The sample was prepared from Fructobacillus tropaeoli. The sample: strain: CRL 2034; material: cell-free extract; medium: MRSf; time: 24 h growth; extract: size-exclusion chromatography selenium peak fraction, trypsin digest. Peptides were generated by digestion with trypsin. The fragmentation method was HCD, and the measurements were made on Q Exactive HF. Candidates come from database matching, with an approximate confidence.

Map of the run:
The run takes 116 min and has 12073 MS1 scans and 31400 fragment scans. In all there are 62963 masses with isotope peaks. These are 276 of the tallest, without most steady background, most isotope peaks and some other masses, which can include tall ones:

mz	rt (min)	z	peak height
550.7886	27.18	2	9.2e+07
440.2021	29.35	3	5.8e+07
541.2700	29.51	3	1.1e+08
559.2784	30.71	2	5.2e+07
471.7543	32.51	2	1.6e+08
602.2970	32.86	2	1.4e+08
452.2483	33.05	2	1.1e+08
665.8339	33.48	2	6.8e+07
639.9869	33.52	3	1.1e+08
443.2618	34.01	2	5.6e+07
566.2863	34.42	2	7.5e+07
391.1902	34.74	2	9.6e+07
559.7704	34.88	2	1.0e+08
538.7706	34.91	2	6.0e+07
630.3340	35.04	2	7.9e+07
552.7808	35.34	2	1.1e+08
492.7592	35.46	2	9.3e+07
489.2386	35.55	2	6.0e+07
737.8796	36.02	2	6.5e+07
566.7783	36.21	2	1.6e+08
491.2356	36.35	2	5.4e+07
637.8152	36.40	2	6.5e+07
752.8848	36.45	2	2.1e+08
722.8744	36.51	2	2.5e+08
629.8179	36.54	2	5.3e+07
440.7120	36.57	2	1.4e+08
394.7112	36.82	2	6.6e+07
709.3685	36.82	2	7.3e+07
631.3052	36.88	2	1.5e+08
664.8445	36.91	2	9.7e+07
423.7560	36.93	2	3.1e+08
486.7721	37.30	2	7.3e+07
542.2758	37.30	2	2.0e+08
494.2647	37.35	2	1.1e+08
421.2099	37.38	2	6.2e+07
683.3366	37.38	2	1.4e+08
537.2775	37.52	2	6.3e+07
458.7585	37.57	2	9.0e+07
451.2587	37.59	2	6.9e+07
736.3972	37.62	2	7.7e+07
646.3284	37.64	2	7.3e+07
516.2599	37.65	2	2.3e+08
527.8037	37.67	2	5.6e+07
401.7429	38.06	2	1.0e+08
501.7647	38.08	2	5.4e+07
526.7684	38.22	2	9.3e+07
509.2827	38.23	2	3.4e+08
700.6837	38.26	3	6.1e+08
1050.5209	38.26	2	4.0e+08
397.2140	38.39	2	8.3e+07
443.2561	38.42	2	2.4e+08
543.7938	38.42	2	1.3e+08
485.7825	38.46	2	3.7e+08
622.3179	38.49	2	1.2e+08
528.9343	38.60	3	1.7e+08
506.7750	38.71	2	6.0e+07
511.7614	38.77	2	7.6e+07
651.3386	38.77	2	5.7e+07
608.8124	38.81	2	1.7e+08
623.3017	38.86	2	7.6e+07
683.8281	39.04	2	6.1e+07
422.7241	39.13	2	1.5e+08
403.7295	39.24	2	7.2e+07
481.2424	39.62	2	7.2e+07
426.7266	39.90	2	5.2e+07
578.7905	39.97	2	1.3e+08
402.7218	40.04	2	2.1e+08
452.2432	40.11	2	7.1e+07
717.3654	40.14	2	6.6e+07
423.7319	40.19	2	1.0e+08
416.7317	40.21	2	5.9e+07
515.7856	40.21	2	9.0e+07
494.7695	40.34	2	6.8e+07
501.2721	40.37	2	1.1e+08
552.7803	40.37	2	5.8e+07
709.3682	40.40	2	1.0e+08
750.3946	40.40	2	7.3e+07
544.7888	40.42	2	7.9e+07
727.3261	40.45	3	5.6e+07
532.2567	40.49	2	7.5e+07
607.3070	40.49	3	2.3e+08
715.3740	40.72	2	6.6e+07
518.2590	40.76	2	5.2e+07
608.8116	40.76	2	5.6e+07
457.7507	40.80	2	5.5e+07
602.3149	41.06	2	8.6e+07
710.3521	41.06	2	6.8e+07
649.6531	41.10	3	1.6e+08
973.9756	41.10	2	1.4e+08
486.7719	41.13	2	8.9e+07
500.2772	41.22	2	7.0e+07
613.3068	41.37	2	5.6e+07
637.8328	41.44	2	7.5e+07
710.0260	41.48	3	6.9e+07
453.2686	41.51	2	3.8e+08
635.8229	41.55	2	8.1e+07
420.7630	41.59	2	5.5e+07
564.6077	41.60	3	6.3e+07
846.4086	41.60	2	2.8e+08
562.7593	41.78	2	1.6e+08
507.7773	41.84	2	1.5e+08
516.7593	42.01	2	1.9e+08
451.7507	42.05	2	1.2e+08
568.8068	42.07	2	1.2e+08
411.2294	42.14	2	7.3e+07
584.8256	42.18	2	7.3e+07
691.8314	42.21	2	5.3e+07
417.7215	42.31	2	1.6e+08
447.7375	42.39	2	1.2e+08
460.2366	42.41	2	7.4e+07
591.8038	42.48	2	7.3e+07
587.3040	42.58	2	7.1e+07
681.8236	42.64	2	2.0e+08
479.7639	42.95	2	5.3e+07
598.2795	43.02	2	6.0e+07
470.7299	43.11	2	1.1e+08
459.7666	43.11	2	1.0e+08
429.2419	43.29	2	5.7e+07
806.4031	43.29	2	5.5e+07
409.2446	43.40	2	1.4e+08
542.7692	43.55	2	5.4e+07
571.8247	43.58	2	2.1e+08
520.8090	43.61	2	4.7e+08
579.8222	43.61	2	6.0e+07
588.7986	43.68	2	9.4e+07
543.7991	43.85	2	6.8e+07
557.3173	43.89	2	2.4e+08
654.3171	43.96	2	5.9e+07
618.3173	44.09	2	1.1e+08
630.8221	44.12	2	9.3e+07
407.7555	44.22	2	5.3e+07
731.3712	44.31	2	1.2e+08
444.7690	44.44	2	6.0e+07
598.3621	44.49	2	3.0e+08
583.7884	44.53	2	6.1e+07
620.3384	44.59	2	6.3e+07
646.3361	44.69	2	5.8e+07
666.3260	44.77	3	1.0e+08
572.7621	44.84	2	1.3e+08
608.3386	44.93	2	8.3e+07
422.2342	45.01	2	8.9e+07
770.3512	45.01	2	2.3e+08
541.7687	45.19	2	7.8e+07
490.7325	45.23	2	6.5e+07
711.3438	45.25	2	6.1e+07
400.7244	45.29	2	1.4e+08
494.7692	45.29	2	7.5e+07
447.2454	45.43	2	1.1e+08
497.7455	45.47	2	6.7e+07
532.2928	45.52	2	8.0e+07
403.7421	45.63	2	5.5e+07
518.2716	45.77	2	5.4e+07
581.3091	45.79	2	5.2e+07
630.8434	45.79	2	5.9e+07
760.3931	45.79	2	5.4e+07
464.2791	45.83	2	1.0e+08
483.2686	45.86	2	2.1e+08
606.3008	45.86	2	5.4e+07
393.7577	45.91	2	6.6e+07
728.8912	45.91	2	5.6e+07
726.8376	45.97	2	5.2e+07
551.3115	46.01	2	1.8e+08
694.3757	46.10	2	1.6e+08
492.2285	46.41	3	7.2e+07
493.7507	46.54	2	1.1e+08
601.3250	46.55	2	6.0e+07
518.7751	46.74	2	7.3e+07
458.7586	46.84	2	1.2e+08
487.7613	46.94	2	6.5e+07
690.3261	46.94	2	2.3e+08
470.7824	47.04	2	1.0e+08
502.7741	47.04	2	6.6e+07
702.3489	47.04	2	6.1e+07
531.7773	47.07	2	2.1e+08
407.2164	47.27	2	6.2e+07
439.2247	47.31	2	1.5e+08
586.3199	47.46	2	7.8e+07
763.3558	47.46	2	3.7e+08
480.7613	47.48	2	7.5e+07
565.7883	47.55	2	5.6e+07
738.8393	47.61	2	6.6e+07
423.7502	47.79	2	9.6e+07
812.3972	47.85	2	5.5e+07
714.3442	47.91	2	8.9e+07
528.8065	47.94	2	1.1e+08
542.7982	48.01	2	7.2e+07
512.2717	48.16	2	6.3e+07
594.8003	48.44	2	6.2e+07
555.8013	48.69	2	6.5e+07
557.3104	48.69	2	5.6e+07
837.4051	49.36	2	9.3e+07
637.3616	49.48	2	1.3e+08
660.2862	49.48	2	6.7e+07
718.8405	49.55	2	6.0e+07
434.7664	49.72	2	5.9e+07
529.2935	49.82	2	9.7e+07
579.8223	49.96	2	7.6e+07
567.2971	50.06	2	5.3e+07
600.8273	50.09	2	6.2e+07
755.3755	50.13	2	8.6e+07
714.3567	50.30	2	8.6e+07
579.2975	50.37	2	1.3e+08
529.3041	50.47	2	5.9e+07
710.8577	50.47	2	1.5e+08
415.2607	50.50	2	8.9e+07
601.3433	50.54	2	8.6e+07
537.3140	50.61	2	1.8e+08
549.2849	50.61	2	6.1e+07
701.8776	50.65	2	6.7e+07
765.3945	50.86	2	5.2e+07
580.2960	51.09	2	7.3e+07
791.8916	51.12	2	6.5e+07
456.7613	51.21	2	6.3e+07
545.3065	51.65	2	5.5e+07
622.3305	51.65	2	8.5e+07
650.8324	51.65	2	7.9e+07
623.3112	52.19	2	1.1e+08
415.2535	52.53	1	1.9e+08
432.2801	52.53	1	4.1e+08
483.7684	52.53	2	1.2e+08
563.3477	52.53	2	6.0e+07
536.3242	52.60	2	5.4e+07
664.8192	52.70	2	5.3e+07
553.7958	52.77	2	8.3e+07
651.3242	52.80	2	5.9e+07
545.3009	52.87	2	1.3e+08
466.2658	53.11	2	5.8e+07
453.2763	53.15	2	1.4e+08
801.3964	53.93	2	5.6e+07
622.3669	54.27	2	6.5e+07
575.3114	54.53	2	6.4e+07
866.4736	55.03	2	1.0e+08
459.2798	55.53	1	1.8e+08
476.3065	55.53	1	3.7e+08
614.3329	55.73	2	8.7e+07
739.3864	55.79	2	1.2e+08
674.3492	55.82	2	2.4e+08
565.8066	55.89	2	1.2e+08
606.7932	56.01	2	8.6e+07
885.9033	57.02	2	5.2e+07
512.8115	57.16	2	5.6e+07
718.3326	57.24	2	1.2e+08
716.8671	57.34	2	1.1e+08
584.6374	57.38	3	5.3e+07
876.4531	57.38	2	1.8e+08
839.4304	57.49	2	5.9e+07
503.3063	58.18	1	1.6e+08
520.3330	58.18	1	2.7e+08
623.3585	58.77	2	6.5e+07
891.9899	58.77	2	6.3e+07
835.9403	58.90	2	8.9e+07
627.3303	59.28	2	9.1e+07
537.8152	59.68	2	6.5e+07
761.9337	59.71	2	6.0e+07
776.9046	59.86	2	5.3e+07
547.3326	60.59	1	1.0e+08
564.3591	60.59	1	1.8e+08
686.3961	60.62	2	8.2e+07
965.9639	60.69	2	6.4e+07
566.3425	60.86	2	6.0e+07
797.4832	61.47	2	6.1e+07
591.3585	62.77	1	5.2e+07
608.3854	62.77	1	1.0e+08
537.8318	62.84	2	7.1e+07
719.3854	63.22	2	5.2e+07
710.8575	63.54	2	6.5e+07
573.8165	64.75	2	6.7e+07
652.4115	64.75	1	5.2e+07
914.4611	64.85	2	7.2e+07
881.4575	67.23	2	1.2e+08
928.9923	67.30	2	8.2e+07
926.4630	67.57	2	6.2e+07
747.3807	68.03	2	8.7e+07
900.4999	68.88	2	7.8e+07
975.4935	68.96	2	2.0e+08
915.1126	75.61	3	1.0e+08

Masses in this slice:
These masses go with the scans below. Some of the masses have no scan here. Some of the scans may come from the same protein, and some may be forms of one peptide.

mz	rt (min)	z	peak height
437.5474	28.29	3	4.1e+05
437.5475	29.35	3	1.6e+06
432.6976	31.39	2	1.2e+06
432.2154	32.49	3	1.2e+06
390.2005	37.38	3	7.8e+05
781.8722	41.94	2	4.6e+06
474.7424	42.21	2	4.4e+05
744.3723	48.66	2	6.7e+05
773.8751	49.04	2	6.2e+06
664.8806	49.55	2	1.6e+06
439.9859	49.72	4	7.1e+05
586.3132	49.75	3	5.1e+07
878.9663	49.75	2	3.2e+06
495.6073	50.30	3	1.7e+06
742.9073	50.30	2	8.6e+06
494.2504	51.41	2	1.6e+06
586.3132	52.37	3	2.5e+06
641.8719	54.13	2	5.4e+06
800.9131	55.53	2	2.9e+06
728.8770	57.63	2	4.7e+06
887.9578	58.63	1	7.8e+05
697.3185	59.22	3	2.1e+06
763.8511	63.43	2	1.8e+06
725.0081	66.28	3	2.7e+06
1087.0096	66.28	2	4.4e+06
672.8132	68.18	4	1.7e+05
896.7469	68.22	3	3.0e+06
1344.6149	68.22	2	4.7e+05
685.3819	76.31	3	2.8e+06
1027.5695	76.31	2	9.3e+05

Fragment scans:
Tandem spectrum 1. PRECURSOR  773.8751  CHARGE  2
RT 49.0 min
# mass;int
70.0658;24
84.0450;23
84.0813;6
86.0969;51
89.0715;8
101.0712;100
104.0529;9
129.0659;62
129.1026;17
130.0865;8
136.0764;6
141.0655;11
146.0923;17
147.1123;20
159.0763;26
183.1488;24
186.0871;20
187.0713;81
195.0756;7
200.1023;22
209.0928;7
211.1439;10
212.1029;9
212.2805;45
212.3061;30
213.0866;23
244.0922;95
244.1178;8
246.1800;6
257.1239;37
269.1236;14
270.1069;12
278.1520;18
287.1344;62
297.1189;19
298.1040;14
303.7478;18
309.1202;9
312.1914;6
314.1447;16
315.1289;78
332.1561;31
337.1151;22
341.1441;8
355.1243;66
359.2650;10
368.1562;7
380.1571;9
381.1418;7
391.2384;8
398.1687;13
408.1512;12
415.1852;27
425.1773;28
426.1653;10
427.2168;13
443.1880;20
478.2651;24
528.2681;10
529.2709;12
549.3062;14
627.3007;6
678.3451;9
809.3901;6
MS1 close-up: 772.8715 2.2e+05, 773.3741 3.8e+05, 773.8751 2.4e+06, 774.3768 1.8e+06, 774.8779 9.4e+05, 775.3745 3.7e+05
Best match: GEGAQPITDEASLMK, 0.99
Fragment assignments: imm. Q 101.0712; b3 244.0922; b2 187.0713; b4 315.1289; a4 287.1344; imm. L/I 86.0969; internal-GAQ 257.1239; b5-H2O 425.1773; a2 159.0763; y4 478.2651; imm. P 70.0658; imm. E-H2O 84.0450; y1 147.1123; b5 443.1880; b4-H2O 297.1189; y2 278.1520; y1-H2O 129.1026; y5 549.3062; internal-PITD 427.2168; b5-NH3 426.1653; imm. M 104.0529; y6 678.3451; y3 391.2384; y1-NH3 130.0865; internal-PIT 312.1914; internal-PITDEA 627.3007; imm. K-NH3 84.0813

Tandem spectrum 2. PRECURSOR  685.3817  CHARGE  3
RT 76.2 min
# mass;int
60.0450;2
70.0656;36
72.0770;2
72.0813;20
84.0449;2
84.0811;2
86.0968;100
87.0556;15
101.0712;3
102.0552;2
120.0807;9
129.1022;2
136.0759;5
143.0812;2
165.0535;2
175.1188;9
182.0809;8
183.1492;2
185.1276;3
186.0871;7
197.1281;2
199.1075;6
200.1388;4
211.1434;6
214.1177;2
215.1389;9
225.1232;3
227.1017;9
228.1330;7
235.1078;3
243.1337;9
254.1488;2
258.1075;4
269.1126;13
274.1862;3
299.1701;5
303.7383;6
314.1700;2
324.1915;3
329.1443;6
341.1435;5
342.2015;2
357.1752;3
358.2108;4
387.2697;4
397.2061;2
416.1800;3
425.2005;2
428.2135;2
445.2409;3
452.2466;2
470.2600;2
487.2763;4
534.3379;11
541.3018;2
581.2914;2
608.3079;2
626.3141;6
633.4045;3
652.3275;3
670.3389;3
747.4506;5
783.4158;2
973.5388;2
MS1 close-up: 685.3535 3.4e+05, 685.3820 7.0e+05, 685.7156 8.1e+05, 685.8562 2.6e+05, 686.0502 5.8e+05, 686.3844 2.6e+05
Best match: ELVQEALANLPENVFLVR, 0.99
Fragment assignments: imm. L/I 86.0968; imm. P 70.0656; imm. V 72.0813; imm. N 87.0556; y4 534.3379; b2 243.1337; y1 175.1188; imm. F 120.0807; internal-PE 227.1017; a2 215.1389; internal-AN 186.0871; internal-VQ 228.1330; internal-QEA 329.1443; internal-LP 211.1434; internal-PE-CO 199.1075; y6 747.4506; internal-PEN 341.1435; internal-LAN 299.1701; y8++ 487.2763; y3 387.2697; internal-QE 258.1075; internal-VQ-CO 200.1388; imm. Q 101.0712; b3-H2O 324.1915; internal-VQE 357.1752; b6-H2O 652.3275; b6 670.3389; y2 274.1862; b2-H2O 225.1232; internal-AL 185.1276; y5 633.4045; internal-NV 214.1177; b4-H2O 452.2466; imm. E-H2O 84.0449; internal-LP-CO 183.1492; internal-VQEA 428.2135; y8 973.5388; b7 783.4158; b3 342.2015; b4 470.2600; b5-H2O 581.2914; internal-EAL 314.1700; a1 102.0552

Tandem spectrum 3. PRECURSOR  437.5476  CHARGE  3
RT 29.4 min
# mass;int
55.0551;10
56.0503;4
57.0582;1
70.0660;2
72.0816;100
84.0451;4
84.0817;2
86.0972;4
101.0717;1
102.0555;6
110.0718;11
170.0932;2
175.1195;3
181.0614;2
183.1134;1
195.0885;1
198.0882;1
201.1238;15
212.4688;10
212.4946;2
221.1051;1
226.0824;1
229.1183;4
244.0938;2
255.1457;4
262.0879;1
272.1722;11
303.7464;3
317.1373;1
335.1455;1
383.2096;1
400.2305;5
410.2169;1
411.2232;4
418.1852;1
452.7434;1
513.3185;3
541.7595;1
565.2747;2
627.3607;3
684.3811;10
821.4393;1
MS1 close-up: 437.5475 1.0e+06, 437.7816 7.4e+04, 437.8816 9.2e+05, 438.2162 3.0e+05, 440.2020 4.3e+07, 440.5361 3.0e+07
Best match: VENM(ox)HGNIQPR, 0.99
Fragment assignments: imm. V 72.0816; a2 201.1238; y2 272.1722; imm. H 110.0718; y6 684.3811; imm. E 102.0555; y3 400.2305; imm. E-H2O 84.0451; y2-NH3 255.1457; imm. L/I 86.0972; y7++ 411.2232; b2 229.1183; y1 175.1195; y4 513.3185; y5 627.3607; imm. P 70.0660; internal-EN 244.0938; internal-EN-H2O 226.0824; y7 821.4393; internal-NM(ox) 262.0879; imm. Q 101.0717; internal-HG 195.0885; y9++ 541.7595

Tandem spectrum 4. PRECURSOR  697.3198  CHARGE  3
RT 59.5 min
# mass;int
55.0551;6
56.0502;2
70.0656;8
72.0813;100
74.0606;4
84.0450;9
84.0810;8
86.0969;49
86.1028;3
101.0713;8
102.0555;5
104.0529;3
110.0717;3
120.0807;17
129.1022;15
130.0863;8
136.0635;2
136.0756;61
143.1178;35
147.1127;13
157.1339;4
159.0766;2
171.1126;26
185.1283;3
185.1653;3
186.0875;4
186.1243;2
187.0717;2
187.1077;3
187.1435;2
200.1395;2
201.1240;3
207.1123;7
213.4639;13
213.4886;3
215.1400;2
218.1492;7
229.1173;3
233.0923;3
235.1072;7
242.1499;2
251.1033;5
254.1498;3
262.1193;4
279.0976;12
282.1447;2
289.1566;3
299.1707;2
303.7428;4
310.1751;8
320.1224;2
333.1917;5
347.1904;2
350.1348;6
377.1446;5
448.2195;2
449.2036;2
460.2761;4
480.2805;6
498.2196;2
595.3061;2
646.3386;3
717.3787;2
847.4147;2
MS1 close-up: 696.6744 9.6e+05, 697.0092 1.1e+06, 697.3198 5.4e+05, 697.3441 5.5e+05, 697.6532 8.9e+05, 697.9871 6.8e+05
Best match: VAYDFGGVGEFDHTDGLYK, 0.90
Fragment assignments: imm. V 72.0813; imm. Y 136.0756; imm. L/I 86.0969; a2 143.1178; b2 171.1126; imm. F 120.0807; y1-H2O 129.1022; y1 147.1127; internal-YD 279.0976; imm. E-H2O 84.0450; y2 310.1751; imm. K-NH3 84.0810; y1-NH3 130.0863; internal-AY-CO 207.1123; internal-AY 235.1072; y4 480.2805; internal-AYD 350.1348; internal-YD-CO 251.1033; internal-DFGG 377.1446; imm. E 102.0555; internal-FGG 262.1193; y1++ 74.0606; imm. H 110.0717; y5-H2O++ 289.1566; internal-GE 187.0717; b4 449.2036; y5 595.3061; internal-DFG 320.1224; internal-GE-CO 159.0766

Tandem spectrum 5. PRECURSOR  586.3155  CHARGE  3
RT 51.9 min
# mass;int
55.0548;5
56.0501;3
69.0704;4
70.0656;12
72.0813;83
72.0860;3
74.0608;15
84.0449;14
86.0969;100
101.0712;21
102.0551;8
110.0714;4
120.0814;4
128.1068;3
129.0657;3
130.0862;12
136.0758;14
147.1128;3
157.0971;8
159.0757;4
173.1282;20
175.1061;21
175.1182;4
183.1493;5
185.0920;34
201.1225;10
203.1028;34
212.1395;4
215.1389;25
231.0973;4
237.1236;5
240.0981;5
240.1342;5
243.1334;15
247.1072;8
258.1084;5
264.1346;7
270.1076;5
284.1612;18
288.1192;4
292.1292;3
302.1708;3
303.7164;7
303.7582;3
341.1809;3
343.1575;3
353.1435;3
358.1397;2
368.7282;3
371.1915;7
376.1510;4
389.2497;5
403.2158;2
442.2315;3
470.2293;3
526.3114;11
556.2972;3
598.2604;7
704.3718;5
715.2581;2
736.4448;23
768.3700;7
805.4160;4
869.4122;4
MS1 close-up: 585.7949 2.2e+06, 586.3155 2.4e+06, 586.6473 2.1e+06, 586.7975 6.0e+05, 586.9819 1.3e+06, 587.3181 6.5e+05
Best match: IEQYTEGTVPLHTLR, 0.90
Fragment assignments: imm. L/I 86.0969; imm. V 72.0813; internal-TE-CO 203.1028; a2 215.1389; y6 736.4448; imm. Q 101.0712; internal-TV-CO 173.1282; b2 243.1334; imm. T 74.0608; imm. Y 136.0758; imm. E-H2O 84.0449; imm. P 70.0656; y4 526.3114; internal-TV 201.1225; imm. E 102.0551; b3 371.1915; internal-QY-CO 264.1346; internal-EQ 258.1084; y3 389.2497; internal-TEG-H2O 270.1076; internal-EQ-H2O 240.0981; internal-GT 159.0757; internal-TEG 288.1192; internal-TE 231.0973; imm. H 110.0714; y1 175.1182; y6++ 368.7282; internal-QY 292.1292

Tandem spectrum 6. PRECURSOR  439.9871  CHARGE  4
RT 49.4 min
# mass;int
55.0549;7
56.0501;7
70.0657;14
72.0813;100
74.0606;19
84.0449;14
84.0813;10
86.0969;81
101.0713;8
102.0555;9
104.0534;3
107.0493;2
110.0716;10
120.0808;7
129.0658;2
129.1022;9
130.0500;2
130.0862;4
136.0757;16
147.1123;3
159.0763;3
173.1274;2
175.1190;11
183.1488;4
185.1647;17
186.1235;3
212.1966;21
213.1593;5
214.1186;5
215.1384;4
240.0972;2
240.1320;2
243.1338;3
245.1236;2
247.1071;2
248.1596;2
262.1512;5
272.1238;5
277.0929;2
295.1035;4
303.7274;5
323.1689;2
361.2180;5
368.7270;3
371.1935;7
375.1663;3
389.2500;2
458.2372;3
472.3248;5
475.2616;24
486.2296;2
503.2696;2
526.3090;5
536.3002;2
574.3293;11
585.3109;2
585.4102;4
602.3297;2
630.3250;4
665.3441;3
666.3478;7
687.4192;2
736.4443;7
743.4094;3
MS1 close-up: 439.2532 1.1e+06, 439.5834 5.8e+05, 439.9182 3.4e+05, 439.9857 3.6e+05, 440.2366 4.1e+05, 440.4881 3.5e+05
Same neutral mass as scan 5, at another charge, but 3 min earlier. Recurring here: that scan's b2, b3, y1, y3, y4, y6 and y6++.
Best match: IEQYTEGTVPLHTLR, 0.90
Fragment assignments: imm. V 72.0813; imm. L/I 86.0969; imm. T 74.0606; imm. Y 136.0757; imm. P 70.0657; imm. E-H2O 84.0449; y1 175.1190; imm. H 110.0716; imm. E 102.0555; imm. Q 101.0713; y6 736.4443; b3 371.1935; y4 526.3090; a2 215.1384; y3-H2O++ 186.1235; internal-GT 159.0763; b2 243.1338; y6++ 368.7270; y3 389.2500

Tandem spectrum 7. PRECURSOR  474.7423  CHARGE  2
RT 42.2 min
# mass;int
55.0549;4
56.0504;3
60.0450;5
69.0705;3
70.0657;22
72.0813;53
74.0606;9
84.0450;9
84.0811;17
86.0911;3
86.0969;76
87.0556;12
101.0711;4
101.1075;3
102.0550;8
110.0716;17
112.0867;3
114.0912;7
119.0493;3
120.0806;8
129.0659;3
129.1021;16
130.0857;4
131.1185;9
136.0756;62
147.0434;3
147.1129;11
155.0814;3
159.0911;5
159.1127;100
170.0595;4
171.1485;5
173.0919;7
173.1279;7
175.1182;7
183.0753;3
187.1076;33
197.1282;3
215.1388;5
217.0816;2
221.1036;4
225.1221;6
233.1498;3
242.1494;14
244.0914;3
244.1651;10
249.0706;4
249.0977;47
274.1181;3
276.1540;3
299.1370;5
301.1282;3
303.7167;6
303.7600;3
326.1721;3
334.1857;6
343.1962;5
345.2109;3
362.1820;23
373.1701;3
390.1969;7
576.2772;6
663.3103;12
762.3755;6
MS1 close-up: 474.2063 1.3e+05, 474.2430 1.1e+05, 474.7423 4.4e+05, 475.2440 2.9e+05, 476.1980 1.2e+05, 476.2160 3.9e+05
Best match: SVVSWNEK, 0.99
Fragment assignments: a2 159.1127; imm. V 72.0813; b2 187.1076; imm. K-NH3 84.0811; y1-H2O 129.1021; y5 663.3103; imm. N 87.0556; y1 147.1129; imm. E-H2O 84.0450; imm. E 102.0550; y3 390.1969; y6 762.3755; y4 576.2772; a1 60.0450; imm. W 159.0911; y1-NH3 130.0857; y2 276.1540; y3-NH3 373.1701; imm. K 101.1075

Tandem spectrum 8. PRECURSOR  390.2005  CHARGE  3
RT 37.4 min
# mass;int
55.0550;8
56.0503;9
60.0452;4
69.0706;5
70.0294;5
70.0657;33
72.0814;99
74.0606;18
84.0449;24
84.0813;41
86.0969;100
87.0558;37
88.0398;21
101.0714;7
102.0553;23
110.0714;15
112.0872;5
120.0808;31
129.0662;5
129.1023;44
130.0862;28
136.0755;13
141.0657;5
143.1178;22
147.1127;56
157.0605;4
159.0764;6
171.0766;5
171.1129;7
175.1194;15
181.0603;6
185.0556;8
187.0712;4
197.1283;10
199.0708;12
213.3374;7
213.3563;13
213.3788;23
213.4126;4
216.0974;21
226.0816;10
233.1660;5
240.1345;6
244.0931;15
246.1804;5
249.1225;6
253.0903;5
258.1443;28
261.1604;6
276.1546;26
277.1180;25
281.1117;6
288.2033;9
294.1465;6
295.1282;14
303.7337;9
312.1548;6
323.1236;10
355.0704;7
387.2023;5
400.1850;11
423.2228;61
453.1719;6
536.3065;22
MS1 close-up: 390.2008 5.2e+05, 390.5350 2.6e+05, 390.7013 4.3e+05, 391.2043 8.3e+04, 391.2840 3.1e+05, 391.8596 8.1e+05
Best match: no peptide assigned

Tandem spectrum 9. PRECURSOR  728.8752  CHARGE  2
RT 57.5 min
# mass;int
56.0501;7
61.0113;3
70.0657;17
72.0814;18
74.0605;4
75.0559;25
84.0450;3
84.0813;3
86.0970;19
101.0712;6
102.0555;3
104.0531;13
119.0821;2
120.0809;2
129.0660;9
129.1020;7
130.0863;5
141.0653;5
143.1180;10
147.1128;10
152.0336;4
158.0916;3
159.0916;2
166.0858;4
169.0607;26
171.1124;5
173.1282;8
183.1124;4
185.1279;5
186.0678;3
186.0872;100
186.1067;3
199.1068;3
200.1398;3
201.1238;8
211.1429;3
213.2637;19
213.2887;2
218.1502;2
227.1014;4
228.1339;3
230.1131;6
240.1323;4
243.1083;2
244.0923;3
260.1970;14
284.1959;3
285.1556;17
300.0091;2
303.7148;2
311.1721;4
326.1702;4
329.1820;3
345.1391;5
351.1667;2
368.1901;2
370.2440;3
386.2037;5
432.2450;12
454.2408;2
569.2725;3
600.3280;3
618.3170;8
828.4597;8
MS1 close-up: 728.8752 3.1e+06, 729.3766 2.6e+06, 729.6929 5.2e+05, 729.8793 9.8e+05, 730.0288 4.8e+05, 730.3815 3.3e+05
Best match: GQVTQDPLWGDLK, 0.60 or GQVTQDPIWGDLK, 0.35
Fragment assignments for the first candidate: b2 186.0872; b2-NH3 169.0607; imm. L/I 86.0970; imm. V 72.0814; b3 285.1556; imm. P 70.0657; y2 260.1970; y4 432.2450; y1 147.1128; y7 828.4597; internal-VT 201.1238; internal-VT-CO 173.1282; y1-H2O 129.1020; imm. Q 101.0712; internal-TQ 230.1131; y1-NH3 130.0863; internal-TQD 345.1391; b4 386.2037; imm. T 74.0605; internal-QVT-H2O 311.1721; internal-DPL 326.1702; internal-VT-H2O 183.1124; internal-QD 244.0923; imm. Q-NH3 84.0450; internal-QVT 329.1820; internal-QV 228.1339; internal-PLWGD 569.2725; imm. K-NH3 84.0813; internal-PL 211.1429; a2 158.0916; internal-QV-CO 200.1398; imm. W 159.0916; b4-H2O 368.1901

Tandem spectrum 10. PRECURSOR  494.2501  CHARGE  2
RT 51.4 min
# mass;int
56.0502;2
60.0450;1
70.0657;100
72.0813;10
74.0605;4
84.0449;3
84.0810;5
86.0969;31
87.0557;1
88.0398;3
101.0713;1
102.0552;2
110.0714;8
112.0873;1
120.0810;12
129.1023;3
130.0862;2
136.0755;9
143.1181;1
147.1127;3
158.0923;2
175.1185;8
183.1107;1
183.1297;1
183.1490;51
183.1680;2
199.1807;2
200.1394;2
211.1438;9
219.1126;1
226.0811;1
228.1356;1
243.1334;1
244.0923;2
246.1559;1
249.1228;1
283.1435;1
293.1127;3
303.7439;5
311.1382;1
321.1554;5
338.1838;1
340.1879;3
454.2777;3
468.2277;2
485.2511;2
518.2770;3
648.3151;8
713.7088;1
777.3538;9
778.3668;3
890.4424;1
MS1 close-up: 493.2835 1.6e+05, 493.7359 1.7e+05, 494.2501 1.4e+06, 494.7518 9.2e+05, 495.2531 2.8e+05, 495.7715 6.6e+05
Best match: PIEYFYR, 0.99
Fragment assignments: imm. P 70.0657; a2 183.1490; imm. L/I 86.0969; imm. F 120.0810; b2 211.1438; imm. Y 136.0755; y5 777.3538; y1 175.1185; y4 648.3151; y2-NH3 321.1554; imm. E-H2O 84.0449; b3 340.1879; internal-EY 293.1127; y3 485.2511; imm. E 102.0552; y1-NH3 158.0923; y3-NH3 468.2277; internal-YF 311.1382; y6 890.4424; y2 338.1838; internal-YF-CO 283.1435; internal-IE 243.1334; imm. R-NH3 112.0873

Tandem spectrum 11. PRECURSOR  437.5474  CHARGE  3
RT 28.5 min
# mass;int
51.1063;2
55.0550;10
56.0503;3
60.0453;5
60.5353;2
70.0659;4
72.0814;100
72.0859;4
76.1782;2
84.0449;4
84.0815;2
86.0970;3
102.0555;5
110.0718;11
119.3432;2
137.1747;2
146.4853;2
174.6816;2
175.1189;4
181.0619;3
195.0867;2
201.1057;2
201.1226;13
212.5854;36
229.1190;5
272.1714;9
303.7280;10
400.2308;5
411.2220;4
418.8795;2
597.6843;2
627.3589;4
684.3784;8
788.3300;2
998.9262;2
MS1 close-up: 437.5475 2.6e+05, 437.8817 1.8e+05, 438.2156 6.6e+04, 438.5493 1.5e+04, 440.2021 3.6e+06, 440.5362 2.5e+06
Same precursor as scan 3. The peaks in common include scan 3's b2, y1, y2, y3, y5, y6 and y7++.
Best match: VENM(ox)HGNIQPR, 0.99
Fragment assignments: imm. V 72.0814; a2 201.1226; imm. H 110.0718; y2 272.1714; y6 684.3784; b2 229.1190; y3 400.2308; imm. E 102.0555; imm. E-H2O 84.0449; y5 627.3589; y7++ 411.2220; imm. P 70.0659; y1 175.1189; imm. L/I 86.0970; internal-HG 195.0867

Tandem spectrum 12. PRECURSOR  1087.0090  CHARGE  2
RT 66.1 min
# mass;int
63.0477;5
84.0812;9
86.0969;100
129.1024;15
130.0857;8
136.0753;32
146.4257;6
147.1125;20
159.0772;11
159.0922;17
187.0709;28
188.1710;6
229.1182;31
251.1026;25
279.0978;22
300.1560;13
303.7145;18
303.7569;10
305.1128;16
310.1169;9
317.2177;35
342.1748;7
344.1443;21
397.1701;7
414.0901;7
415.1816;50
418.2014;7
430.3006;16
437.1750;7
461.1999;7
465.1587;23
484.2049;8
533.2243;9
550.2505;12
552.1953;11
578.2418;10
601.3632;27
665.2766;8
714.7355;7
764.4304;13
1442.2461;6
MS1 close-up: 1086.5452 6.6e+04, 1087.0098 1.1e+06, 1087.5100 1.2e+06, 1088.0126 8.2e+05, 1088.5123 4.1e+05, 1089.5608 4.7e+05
Best match: ADIDYSWDEAATAYGNLGIK, 0.99
Fragment assignments: imm. L/I 86.0969; b4 415.1816; y3 317.2177; imm. Y 136.0753; internal-DI 229.1182; b2 187.0709; y6 601.3632; internal-YS 251.1026; internal-DY 279.0978; internal-DID 344.1443; y1 147.1125; imm. W 159.0922; y4 430.3006; y1-H2O 129.1024; b3 300.1560; y7 764.4304; a5 550.2505; a2 159.0772; b5 578.2418; imm. K-NH3 84.0812; y1-NH3 130.0857; b6 665.2766; b4-H2O 397.1701; internal-GNLG 342.1748

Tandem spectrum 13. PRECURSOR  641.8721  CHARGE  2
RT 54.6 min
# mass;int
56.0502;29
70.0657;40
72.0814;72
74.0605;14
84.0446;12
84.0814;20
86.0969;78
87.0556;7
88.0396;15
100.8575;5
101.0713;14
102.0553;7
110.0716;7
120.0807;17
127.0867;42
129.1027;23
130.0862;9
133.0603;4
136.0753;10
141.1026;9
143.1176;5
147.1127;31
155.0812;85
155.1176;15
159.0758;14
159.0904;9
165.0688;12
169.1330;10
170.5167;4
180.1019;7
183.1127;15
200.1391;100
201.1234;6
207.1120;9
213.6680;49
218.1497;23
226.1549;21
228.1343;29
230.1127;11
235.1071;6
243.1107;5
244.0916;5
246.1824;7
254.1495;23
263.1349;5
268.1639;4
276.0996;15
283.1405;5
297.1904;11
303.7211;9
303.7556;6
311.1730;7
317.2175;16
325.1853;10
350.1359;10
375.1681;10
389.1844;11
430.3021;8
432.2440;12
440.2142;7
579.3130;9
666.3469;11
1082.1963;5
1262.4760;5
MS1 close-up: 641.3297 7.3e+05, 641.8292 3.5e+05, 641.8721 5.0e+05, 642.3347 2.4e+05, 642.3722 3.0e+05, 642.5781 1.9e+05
Best match: GPVADVTNVALVK, 0.98
Fragment assignments: b2 155.0812; imm. L/I 86.0969; imm. V 72.0814; a2 127.0867; imm. P 70.0657; y1 147.1127; y1-H2O 129.1027; b3 254.1495; a3 226.1549; imm. K-NH3 84.0814; imm. D 88.0396; imm. T 74.0605; a4 297.1904; b4 325.1853; y1-NH3 130.0862; y4 430.3021; imm. N 87.0556; b5 440.2142; y2 246.1824; internal-PVA 268.1639
Apparently also in the isolation window: NIM(ox)QLSFDVAK (2+), giving y2 218.1497; b2 228.1343; y3 317.2175; b3 375.1681; y4 432.2440; y5 579.3130; y6 666.3469

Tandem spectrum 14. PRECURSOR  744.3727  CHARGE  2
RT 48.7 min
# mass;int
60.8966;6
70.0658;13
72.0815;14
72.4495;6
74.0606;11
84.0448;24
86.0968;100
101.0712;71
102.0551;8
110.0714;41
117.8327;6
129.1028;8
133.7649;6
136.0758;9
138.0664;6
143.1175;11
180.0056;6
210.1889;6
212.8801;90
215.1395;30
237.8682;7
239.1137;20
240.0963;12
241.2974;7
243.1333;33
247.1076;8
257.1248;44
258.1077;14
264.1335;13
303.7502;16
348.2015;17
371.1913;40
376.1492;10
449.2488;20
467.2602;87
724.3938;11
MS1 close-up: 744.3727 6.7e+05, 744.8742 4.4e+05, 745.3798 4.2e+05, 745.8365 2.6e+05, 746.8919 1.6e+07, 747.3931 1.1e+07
Compared with scan 6, this peptide measures about 269.19 Da lighter. The peaks in common include scan 6's b2 and b3. Shifted by that mass: that scan's y4 to 257.1248 (y2 here), y6 to 467.2602 (y4 here).
Best match: IEQYTEGTVPLHT, 0.85
Fragment assignments: imm. L/I 86.0968; y4 467.2602; imm. Q 101.0712; y2 257.1248; imm. H 110.0714; b3 371.1913; b2 243.1333; a2 215.1395; imm. E-H2O 84.0448; y2-H2O 239.1137; y4-H2O 449.2488; internal-PLH 348.2015; internal-EQ 258.1077; imm. V 72.0815; imm. P 70.0658; internal-EQ-H2O 240.0963; imm. T 74.0606; y7 724.3938; imm. Y 136.0758; y1-H2O 102.0551

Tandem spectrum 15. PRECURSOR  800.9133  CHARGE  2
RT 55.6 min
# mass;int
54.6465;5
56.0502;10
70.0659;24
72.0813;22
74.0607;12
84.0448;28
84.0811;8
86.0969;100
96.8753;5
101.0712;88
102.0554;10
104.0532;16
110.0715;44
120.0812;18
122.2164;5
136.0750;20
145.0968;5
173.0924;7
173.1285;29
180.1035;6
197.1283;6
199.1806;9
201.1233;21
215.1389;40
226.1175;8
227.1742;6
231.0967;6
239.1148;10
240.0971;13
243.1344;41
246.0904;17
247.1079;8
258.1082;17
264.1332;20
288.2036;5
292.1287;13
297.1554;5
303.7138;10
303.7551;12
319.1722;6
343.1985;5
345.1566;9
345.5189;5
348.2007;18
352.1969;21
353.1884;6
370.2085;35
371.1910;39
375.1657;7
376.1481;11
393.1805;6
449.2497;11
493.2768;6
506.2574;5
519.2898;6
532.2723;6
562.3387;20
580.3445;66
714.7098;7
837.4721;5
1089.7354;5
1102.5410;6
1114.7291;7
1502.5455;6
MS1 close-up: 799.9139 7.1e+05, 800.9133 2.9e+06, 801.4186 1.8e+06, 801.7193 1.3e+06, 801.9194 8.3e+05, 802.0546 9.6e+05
Compared with scan 14, this peptide measures about 113.08 Da heavier. Recurring here: that scan's b2 and b3. Shifted by that mass: that scan's y2 to 370.2085 (y3 here), y4 to 580.3445 (y5 here), y7 to 837.4721 (y8 here).
Best match: IEQYTEGTVPLHTL, 0.65
Fragment assignments: imm. L/I 86.0969; imm. Q 101.0712; y5 580.3445; imm. H 110.0715; b2 243.1344; a2 215.1389; b3 371.1910; y3 370.2085; internal-TV-CO 173.1285; imm. E-H2O 84.0448; imm. P 70.0659; imm. V 72.0813; y3-H2O 352.1969; internal-TV 201.1233; internal-QY-CO 264.1332; y5-H2O 562.3387; imm. Y 136.0750; internal-PLH 348.2007; internal-EQ 258.1082; internal-EQ-H2O 240.0971; internal-QY 292.1287; imm. T 74.0607; internal-PLHT 449.2497; internal-HT 239.1148; imm. E 102.0554; internal-TE 231.0967; b3-H2O 353.1884; internal-VP 197.1283; a3 343.1985; y8 837.4721

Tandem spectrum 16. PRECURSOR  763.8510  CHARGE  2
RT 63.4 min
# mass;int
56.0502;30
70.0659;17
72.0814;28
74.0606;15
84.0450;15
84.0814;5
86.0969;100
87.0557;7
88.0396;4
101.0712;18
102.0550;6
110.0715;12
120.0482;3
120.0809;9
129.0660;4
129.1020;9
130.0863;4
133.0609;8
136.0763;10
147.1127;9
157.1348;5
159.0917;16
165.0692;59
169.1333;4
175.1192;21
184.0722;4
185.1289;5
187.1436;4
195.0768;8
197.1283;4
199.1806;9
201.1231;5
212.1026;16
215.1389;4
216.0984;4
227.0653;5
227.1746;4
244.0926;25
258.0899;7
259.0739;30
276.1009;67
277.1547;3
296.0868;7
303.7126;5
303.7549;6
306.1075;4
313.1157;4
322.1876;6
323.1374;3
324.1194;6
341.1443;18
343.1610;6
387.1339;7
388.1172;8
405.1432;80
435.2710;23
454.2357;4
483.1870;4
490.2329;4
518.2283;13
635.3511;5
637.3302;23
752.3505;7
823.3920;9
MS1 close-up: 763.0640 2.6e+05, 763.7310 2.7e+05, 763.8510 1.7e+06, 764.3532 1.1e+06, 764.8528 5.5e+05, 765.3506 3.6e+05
Best match: M(ox)QELWADSDLFR, 0.99
Fragment assignments: imm. L/I 86.0969; b3 405.1432; b2 276.1009; b2-NH3 259.0739; y3 435.2710; y5 637.3302; y1 175.1192; b3-CH4SO 341.1443; imm. Q 101.0712; b2-CH4SO 212.1026; imm. W 159.0917; imm. E-H2O 84.0450; b4 518.2283; imm. F 120.0809; y7 823.3920; b3-NH3 388.1172; y6 752.3505; b2-H2O 258.0899; b3-H2O 387.1339; imm. E 102.0550; y2 322.1876; a4 490.2329; imm. D 88.0396; a1 120.0482

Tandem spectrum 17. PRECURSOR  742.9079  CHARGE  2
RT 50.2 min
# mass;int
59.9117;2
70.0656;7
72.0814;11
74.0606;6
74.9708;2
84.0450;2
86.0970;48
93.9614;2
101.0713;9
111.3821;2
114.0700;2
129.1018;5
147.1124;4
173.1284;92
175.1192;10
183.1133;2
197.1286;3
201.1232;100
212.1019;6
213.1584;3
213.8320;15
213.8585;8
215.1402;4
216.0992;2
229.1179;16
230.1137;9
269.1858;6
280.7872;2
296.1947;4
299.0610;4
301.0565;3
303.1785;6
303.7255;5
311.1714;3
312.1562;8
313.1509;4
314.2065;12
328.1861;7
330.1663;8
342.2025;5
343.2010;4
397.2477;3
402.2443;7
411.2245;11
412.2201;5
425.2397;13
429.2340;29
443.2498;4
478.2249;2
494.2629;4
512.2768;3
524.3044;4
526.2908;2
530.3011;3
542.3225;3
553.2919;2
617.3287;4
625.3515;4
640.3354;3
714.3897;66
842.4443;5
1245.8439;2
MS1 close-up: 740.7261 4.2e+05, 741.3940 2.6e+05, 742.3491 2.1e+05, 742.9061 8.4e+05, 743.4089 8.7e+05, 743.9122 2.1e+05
Best match: TVLDLTQPSQVQR, 0.99
Fragment assignments: b2 201.1232; a2 173.1284; y6 714.3897; imm. L/I 86.0970; b4 429.2340; internal-LD 229.1179; b3 314.2065; imm. V 72.0814; b4-H2O 411.2245; y1 175.1192; internal-TQ 230.1137; imm. Q 101.0713; internal-DLT-H2O 312.1562; internal-DLT 330.1663; y3 402.2443; internal-VLD 328.1861; imm. P 70.0656; y2 303.1785; internal-TQ-H2O 212.1019; a1 74.0606; y7 842.4443; internal-PSQV 412.2201; internal-LDL 342.2025; internal-LT 215.1402; internal-LDLT 443.2498; internal-QPS 313.1509; b3-H2O 296.1947; b6-H2O 625.3515; y5 617.3287; b5-H2O 524.3044; internal-VL 213.1584; b5 542.3225; y4 530.3011; internal-LT-H2O 197.1286; internal-SQ 216.0992; b2-H2O 183.1133; imm. Q-NH3 84.0450

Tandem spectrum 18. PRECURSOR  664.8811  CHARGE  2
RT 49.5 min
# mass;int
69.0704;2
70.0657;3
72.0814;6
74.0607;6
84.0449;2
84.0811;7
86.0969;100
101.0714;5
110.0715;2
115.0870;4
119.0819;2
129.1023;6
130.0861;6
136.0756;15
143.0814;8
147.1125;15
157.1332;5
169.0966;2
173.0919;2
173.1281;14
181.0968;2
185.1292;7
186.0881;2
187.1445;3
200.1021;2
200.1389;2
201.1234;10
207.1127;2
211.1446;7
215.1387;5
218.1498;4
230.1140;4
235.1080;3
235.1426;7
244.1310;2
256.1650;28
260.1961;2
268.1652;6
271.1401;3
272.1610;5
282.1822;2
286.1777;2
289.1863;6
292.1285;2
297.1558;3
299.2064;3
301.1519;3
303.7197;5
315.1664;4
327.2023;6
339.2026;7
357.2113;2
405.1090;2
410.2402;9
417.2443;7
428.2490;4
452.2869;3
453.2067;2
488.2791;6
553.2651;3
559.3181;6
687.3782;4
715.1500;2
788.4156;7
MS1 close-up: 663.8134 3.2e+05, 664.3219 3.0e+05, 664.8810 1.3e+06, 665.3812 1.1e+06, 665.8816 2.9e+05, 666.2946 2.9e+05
Best match: unidentified

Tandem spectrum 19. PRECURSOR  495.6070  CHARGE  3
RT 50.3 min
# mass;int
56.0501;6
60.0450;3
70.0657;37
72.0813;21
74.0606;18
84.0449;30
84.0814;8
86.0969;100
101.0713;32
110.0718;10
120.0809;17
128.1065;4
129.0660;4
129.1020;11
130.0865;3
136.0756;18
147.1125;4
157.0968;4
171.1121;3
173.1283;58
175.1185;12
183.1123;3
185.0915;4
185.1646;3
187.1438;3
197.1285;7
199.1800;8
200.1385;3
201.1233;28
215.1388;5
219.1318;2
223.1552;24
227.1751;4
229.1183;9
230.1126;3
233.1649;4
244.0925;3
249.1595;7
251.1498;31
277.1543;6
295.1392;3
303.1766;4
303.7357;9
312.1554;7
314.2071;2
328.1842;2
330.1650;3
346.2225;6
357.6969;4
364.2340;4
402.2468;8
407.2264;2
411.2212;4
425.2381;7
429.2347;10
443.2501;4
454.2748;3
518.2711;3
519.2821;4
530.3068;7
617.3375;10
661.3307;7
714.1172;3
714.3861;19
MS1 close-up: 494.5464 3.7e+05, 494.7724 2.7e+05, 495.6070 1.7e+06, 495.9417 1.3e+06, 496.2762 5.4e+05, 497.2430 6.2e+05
Same neutral mass as scan 17, at another charge and at about the same time. Shared peaks include that scan's b3, b4, y1, y2, y3, y4, y5 and y6.
Best match: TVLDLTQPSQVQR, 0.99
Fragment assignments: imm. L/I 86.0969; a2 173.1283; imm. P 70.0657; imm. Q 101.0713; imm. Q-NH3 84.0449; b2 201.1233; imm. V 72.0813; y6 714.3861; a1 74.0606; y1 175.1185; b4 429.2347; y5 617.3375; internal-LD 229.1183; y3 402.2468; internal-LT-H2O 197.1285; internal-DLT-H2O 312.1554; y4 530.3068; internal-LT 215.1388; internal-PS-CO 157.0968; internal-PS 185.0915; y2 303.1766; y6++ 357.6969; b4-H2O 411.2212; internal-LDLT 443.2501; imm. S 60.0450; internal-LT-CO 187.1438; internal-TQ 230.1126; b2-H2O 183.1123; internal-DLT 330.1650; internal-VLD 328.1842; b3 314.2071

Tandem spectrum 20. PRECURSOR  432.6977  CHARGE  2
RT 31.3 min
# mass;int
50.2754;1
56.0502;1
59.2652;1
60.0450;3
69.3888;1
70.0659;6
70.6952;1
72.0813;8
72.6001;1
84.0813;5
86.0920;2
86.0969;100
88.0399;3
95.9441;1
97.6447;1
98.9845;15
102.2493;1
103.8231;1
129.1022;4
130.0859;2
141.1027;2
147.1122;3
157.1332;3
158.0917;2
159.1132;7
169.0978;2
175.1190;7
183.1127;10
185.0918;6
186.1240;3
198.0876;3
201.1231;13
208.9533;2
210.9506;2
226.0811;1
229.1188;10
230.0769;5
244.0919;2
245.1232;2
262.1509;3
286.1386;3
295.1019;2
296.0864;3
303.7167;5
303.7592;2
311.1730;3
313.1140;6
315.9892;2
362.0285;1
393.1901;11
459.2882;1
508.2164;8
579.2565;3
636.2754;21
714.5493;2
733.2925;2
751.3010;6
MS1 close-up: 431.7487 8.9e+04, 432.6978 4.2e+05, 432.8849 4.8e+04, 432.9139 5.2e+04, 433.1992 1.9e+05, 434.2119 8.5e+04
Best match: LN(deam)GADMSR, 0.99
Fragment assignments: imm. L/I 86.0969; y6 636.2754; a2 201.1231; y3 393.1901; b2 229.1188; y4 508.2164; y1 175.1190; y7 751.3010; imm. D 88.0399; y5 579.2565; imm. S 60.0450; b3 286.1386; y2 262.1509; y1-NH3 158.0917; internal-N(deam)GA 244.0919; y7-H2O 733.2925; y2-NH3 245.1232

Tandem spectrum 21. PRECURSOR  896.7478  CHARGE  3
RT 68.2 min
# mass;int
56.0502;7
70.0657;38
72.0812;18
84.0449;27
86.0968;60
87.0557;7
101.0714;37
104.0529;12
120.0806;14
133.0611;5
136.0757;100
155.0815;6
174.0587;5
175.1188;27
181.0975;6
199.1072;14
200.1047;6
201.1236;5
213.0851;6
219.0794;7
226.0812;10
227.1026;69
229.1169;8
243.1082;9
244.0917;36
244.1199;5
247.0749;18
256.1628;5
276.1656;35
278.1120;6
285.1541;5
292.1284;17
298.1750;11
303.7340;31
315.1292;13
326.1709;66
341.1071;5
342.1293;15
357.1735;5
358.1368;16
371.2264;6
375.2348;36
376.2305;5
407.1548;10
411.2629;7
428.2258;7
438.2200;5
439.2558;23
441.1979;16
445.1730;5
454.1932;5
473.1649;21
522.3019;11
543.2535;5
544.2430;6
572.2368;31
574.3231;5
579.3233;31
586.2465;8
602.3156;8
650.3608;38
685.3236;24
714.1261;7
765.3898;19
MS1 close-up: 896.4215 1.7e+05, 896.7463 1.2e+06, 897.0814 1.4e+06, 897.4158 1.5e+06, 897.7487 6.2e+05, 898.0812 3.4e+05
Best match: MDPEVLYNQDLDQAYQDAGFVTR, 0.99
Fragment assignments: imm. Y 136.0757; internal-PE 227.1026; internal-PEV 326.1709; imm. L/I 86.0968; imm. P 70.0657; y6 650.3608; imm. Q 101.0714; y3 375.2348; internal-QD 244.0917; y2 276.1656; b5 572.2368; y5 579.3233; y1 175.1188; imm. E-H2O 84.0449; b6 685.3236; internal-PEVL 439.2558; b4 473.1649; y7 765.3898; b2 247.0749; imm. V 72.0812; internal-YQ 292.1284; internal-NQD 358.1368; internal-DPEV 441.1979; internal-DPE 342.1293; imm. F 120.0806; internal-PE-CO 199.1072; internal-DQA 315.1292; imm. M 104.0529; y4 522.3019; internal-YQD 407.1548; internal-NQ 243.1082; internal-PEVLY 602.3156; internal-EV 229.1169; a2 219.0794; imm. N 87.0557; a5 544.2430; internal-DP 213.0851; internal-QA 200.1047; internal-YN 278.1120; a4 445.1730; internal-VT 201.1236; internal-QDL 357.1735; y8-H2O++ 438.2200

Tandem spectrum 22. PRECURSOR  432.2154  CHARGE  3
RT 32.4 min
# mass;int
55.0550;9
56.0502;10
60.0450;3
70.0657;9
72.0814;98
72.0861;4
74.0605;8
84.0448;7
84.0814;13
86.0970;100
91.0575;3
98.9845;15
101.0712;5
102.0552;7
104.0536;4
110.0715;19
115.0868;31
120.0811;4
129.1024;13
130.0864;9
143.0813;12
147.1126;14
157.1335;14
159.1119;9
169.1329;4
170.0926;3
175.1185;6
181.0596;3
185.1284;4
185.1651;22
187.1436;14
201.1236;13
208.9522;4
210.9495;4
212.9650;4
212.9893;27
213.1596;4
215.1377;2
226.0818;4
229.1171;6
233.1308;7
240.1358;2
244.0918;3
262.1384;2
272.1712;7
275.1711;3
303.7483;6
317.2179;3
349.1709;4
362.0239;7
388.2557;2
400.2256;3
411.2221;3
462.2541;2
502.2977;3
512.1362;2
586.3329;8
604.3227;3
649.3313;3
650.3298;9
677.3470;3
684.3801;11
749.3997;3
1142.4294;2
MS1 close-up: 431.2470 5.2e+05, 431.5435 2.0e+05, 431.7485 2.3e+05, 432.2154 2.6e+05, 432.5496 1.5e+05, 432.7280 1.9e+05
Compared with scan 11, the neutral mass is about 16.00 Da lighter. Recurring here: that scan's b2, y1, y2, y3, y6 and y7++.
Best match: VENMHGNIQPR, 0.95
Fragment assignments: imm. L/I 86.0970; imm. V 72.0814; imm. H 110.0715; a2 201.1236; y6 684.3801; imm. P 70.0657; imm. E-H2O 84.0448; imm. E 102.0552; y2 272.1712; y1 175.1185; b2 229.1171; imm. Q 101.0712; imm. M 104.0536; internal-EN-H2O 226.0818; internal-EN 244.0918; y3 400.2256; y7++ 411.2221

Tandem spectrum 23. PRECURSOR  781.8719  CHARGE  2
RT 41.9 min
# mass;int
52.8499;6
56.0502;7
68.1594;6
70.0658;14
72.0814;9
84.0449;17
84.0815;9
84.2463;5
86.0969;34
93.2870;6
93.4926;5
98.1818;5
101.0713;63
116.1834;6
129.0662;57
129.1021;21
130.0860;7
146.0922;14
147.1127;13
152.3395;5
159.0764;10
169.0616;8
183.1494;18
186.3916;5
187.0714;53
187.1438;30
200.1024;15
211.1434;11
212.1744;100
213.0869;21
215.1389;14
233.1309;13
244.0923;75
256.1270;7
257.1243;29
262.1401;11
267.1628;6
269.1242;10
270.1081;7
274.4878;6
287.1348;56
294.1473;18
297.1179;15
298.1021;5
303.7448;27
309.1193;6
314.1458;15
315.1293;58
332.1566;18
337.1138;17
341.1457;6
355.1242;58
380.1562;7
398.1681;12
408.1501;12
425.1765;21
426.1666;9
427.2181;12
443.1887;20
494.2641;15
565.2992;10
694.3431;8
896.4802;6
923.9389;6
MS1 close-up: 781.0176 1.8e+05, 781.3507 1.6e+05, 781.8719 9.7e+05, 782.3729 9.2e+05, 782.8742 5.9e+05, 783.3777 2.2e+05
Against scan 1, the neutral mass is about 15.99 Da heavier. Shared peaks include that scan's b2, b3, b4, b5 and y1. Moved by the same mass: scan 1's y2 to 294.1473, y4 to 494.2641, y5 to 565.2992, y6 to 694.3431.
Best match: GEGAQPITDEASLM(ox)K, 0.99
Fragment assignments: b3 244.0923; imm. Q 101.0713; b4 315.1293; a4 287.1348; b2 187.0714; imm. L/I 86.0969; internal-GAQ 257.1243; b5-H2O 425.1765; y1-H2O 129.1021; b5 443.1887; y2 294.1473; imm. E-H2O 84.0449; y4 494.2641; b4-H2O 297.1179; imm. P 70.0658; y1 147.1127; internal-PITD 427.2181; y5 565.2992; a2 159.0764; imm. K-NH3 84.0815; b2-H2O 169.0616; y6 694.3431; y1-NH3 130.0860

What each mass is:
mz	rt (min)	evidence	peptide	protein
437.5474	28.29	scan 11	VENM(ox)HGNIQPR	Lipid II:glycine glycyltransferase (Peptidoglycan interpeptide bridge formation enzyme) (FmhB) (A0ABN9YS09)
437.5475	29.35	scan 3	VENM(ox)HGNIQPR	Lipid II:glycine glycyltransferase (Peptidoglycan interpeptide bridge formation enzyme) (FmhB) (A0ABN9YS09)
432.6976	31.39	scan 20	LN(deam)GADMSR	rpsC
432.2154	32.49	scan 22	VENMHGNIQPR	Lipid II:glycine glycyltransferase (Peptidoglycan interpeptide bridge formation enzyme) (FmhB) (A0ABN9YS09)
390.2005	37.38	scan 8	unlabelled	-
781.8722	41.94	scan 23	GEGAQPITDEASLM(ox)K	Lipid II:glycine glycyltransferase (Peptidoglycan interpeptide bridge formation enzyme) (FmhB) (A0ABN9YS09)
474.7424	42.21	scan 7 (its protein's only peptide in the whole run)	SVVSWNEK	Ribosomal RNA small subunit methyltransferase E (A0ABN9YT80) (rests on one peptide)
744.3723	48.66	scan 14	IEQYTEGTVPLHT	rpsC
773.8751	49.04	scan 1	GEGAQPITDEASLMK	Lipid II:glycine glycyltransferase (Peptidoglycan interpeptide bridge formation enzyme) (FmhB) (A0ABN9YS09)
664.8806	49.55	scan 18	unlabelled	-
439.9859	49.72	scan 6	IEQYTEGTVPLHTLR	rpsC
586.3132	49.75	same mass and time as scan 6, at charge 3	IEQYTEGTVPLHTLR	rpsC
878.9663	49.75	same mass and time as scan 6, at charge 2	IEQYTEGTVPLHTLR	rpsC
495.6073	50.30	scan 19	TVLDLTQPSQVQR	Lipid II:glycine glycyltransferase (Peptidoglycan interpeptide bridge formation enzyme) (FmhB) (A0ABN9YS09)
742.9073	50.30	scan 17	TVLDLTQPSQVQR	Lipid II:glycine glycyltransferase (Peptidoglycan interpeptide bridge formation enzyme) (FmhB) (A0ABN9YS09)
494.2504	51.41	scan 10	PIEYFYR	Lipid II:glycine glycyltransferase (Peptidoglycan interpeptide bridge formation enzyme) (FmhB) (A0ABN9YS09)
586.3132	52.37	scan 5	IEQYTEGTVPLHTLR	rpsC
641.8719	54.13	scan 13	GPVADVTNVALVK	Lipid II:glycine glycyltransferase (Peptidoglycan interpeptide bridge formation enzyme) (FmhB) (A0ABN9YS09)
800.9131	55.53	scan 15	IEQYTEGTVPLHTL (uncertain)	rpsC, if the peptide is right
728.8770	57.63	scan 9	GQVTQDPLWGDLK (I or L uncertain)	Lipid II:glycine glycyltransferase (Peptidoglycan interpeptide bridge formation enzyme) (FmhB) (A0ABN9YS09)
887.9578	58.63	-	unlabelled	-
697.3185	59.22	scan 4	VAYDFGGVGEFDHTDGLYK	Lipid II:glycine glycyltransferase (Peptidoglycan interpeptide bridge formation enzyme) (FmhB) (A0ABN9YS09)
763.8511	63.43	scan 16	M(ox)QELWADSDLFR	Lipid II:glycine glycyltransferase (Peptidoglycan interpeptide bridge formation enzyme) (FmhB) (A0ABN9YS09)
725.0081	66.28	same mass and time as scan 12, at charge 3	ADIDYSWDEAATAYGNLGIK	rpsC
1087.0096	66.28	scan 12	ADIDYSWDEAATAYGNLGIK	rpsC
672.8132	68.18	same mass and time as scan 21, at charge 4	MDPEVLYNQDLDQAYQDAGFVTR	Lipid II:glycine glycyltransferase (Peptidoglycan interpeptide bridge formation enzyme) (FmhB) (A0ABN9YS09)
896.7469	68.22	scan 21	MDPEVLYNQDLDQAYQDAGFVTR	Lipid II:glycine glycyltransferase (Peptidoglycan interpeptide bridge formation enzyme) (FmhB) (A0ABN9YS09)
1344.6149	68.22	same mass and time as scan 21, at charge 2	MDPEVLYNQDLDQAYQDAGFVTR	Lipid II:glycine glycyltransferase (Peptidoglycan interpeptide bridge formation enzyme) (FmhB) (A0ABN9YS09)
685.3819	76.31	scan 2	ELVQEALANLPENVFLVR	Lipid II:glycine glycyltransferase (Peptidoglycan interpeptide bridge formation enzyme) (FmhB) (A0ABN9YS09)
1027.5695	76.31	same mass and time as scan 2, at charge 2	ELVQEALANLPENVFLVR	Lipid II:glycine glycyltransferase (Peptidoglycan interpeptide bridge formation enzyme) (FmhB) (A0ABN9YS09)

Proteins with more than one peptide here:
- Scans 1, 2, 3, 4, 9, 10, 11, 13, 16, 17, 19, 21, 22 and 23: 10 peptides of Lipid II:glycine glycyltransferase (Peptidoglycan interpeptide bridge formation enzyme) (FmhB) (R53137_KAKDMLNK_00751, A0ABN9YS09). These scans cover residues 2-14, 25-37, 77-130, 134-144, 155-169, 218-236 and 293-311 of its 346 residues.
- Scans 5, 6, 12, 14 and 20: 4 peptides of Small ribosomal subunit protein uS3 (rpsC, A0A3F3H220). These scans cover residues 165-207 of its 222 residues. Scan 15 may belong here too.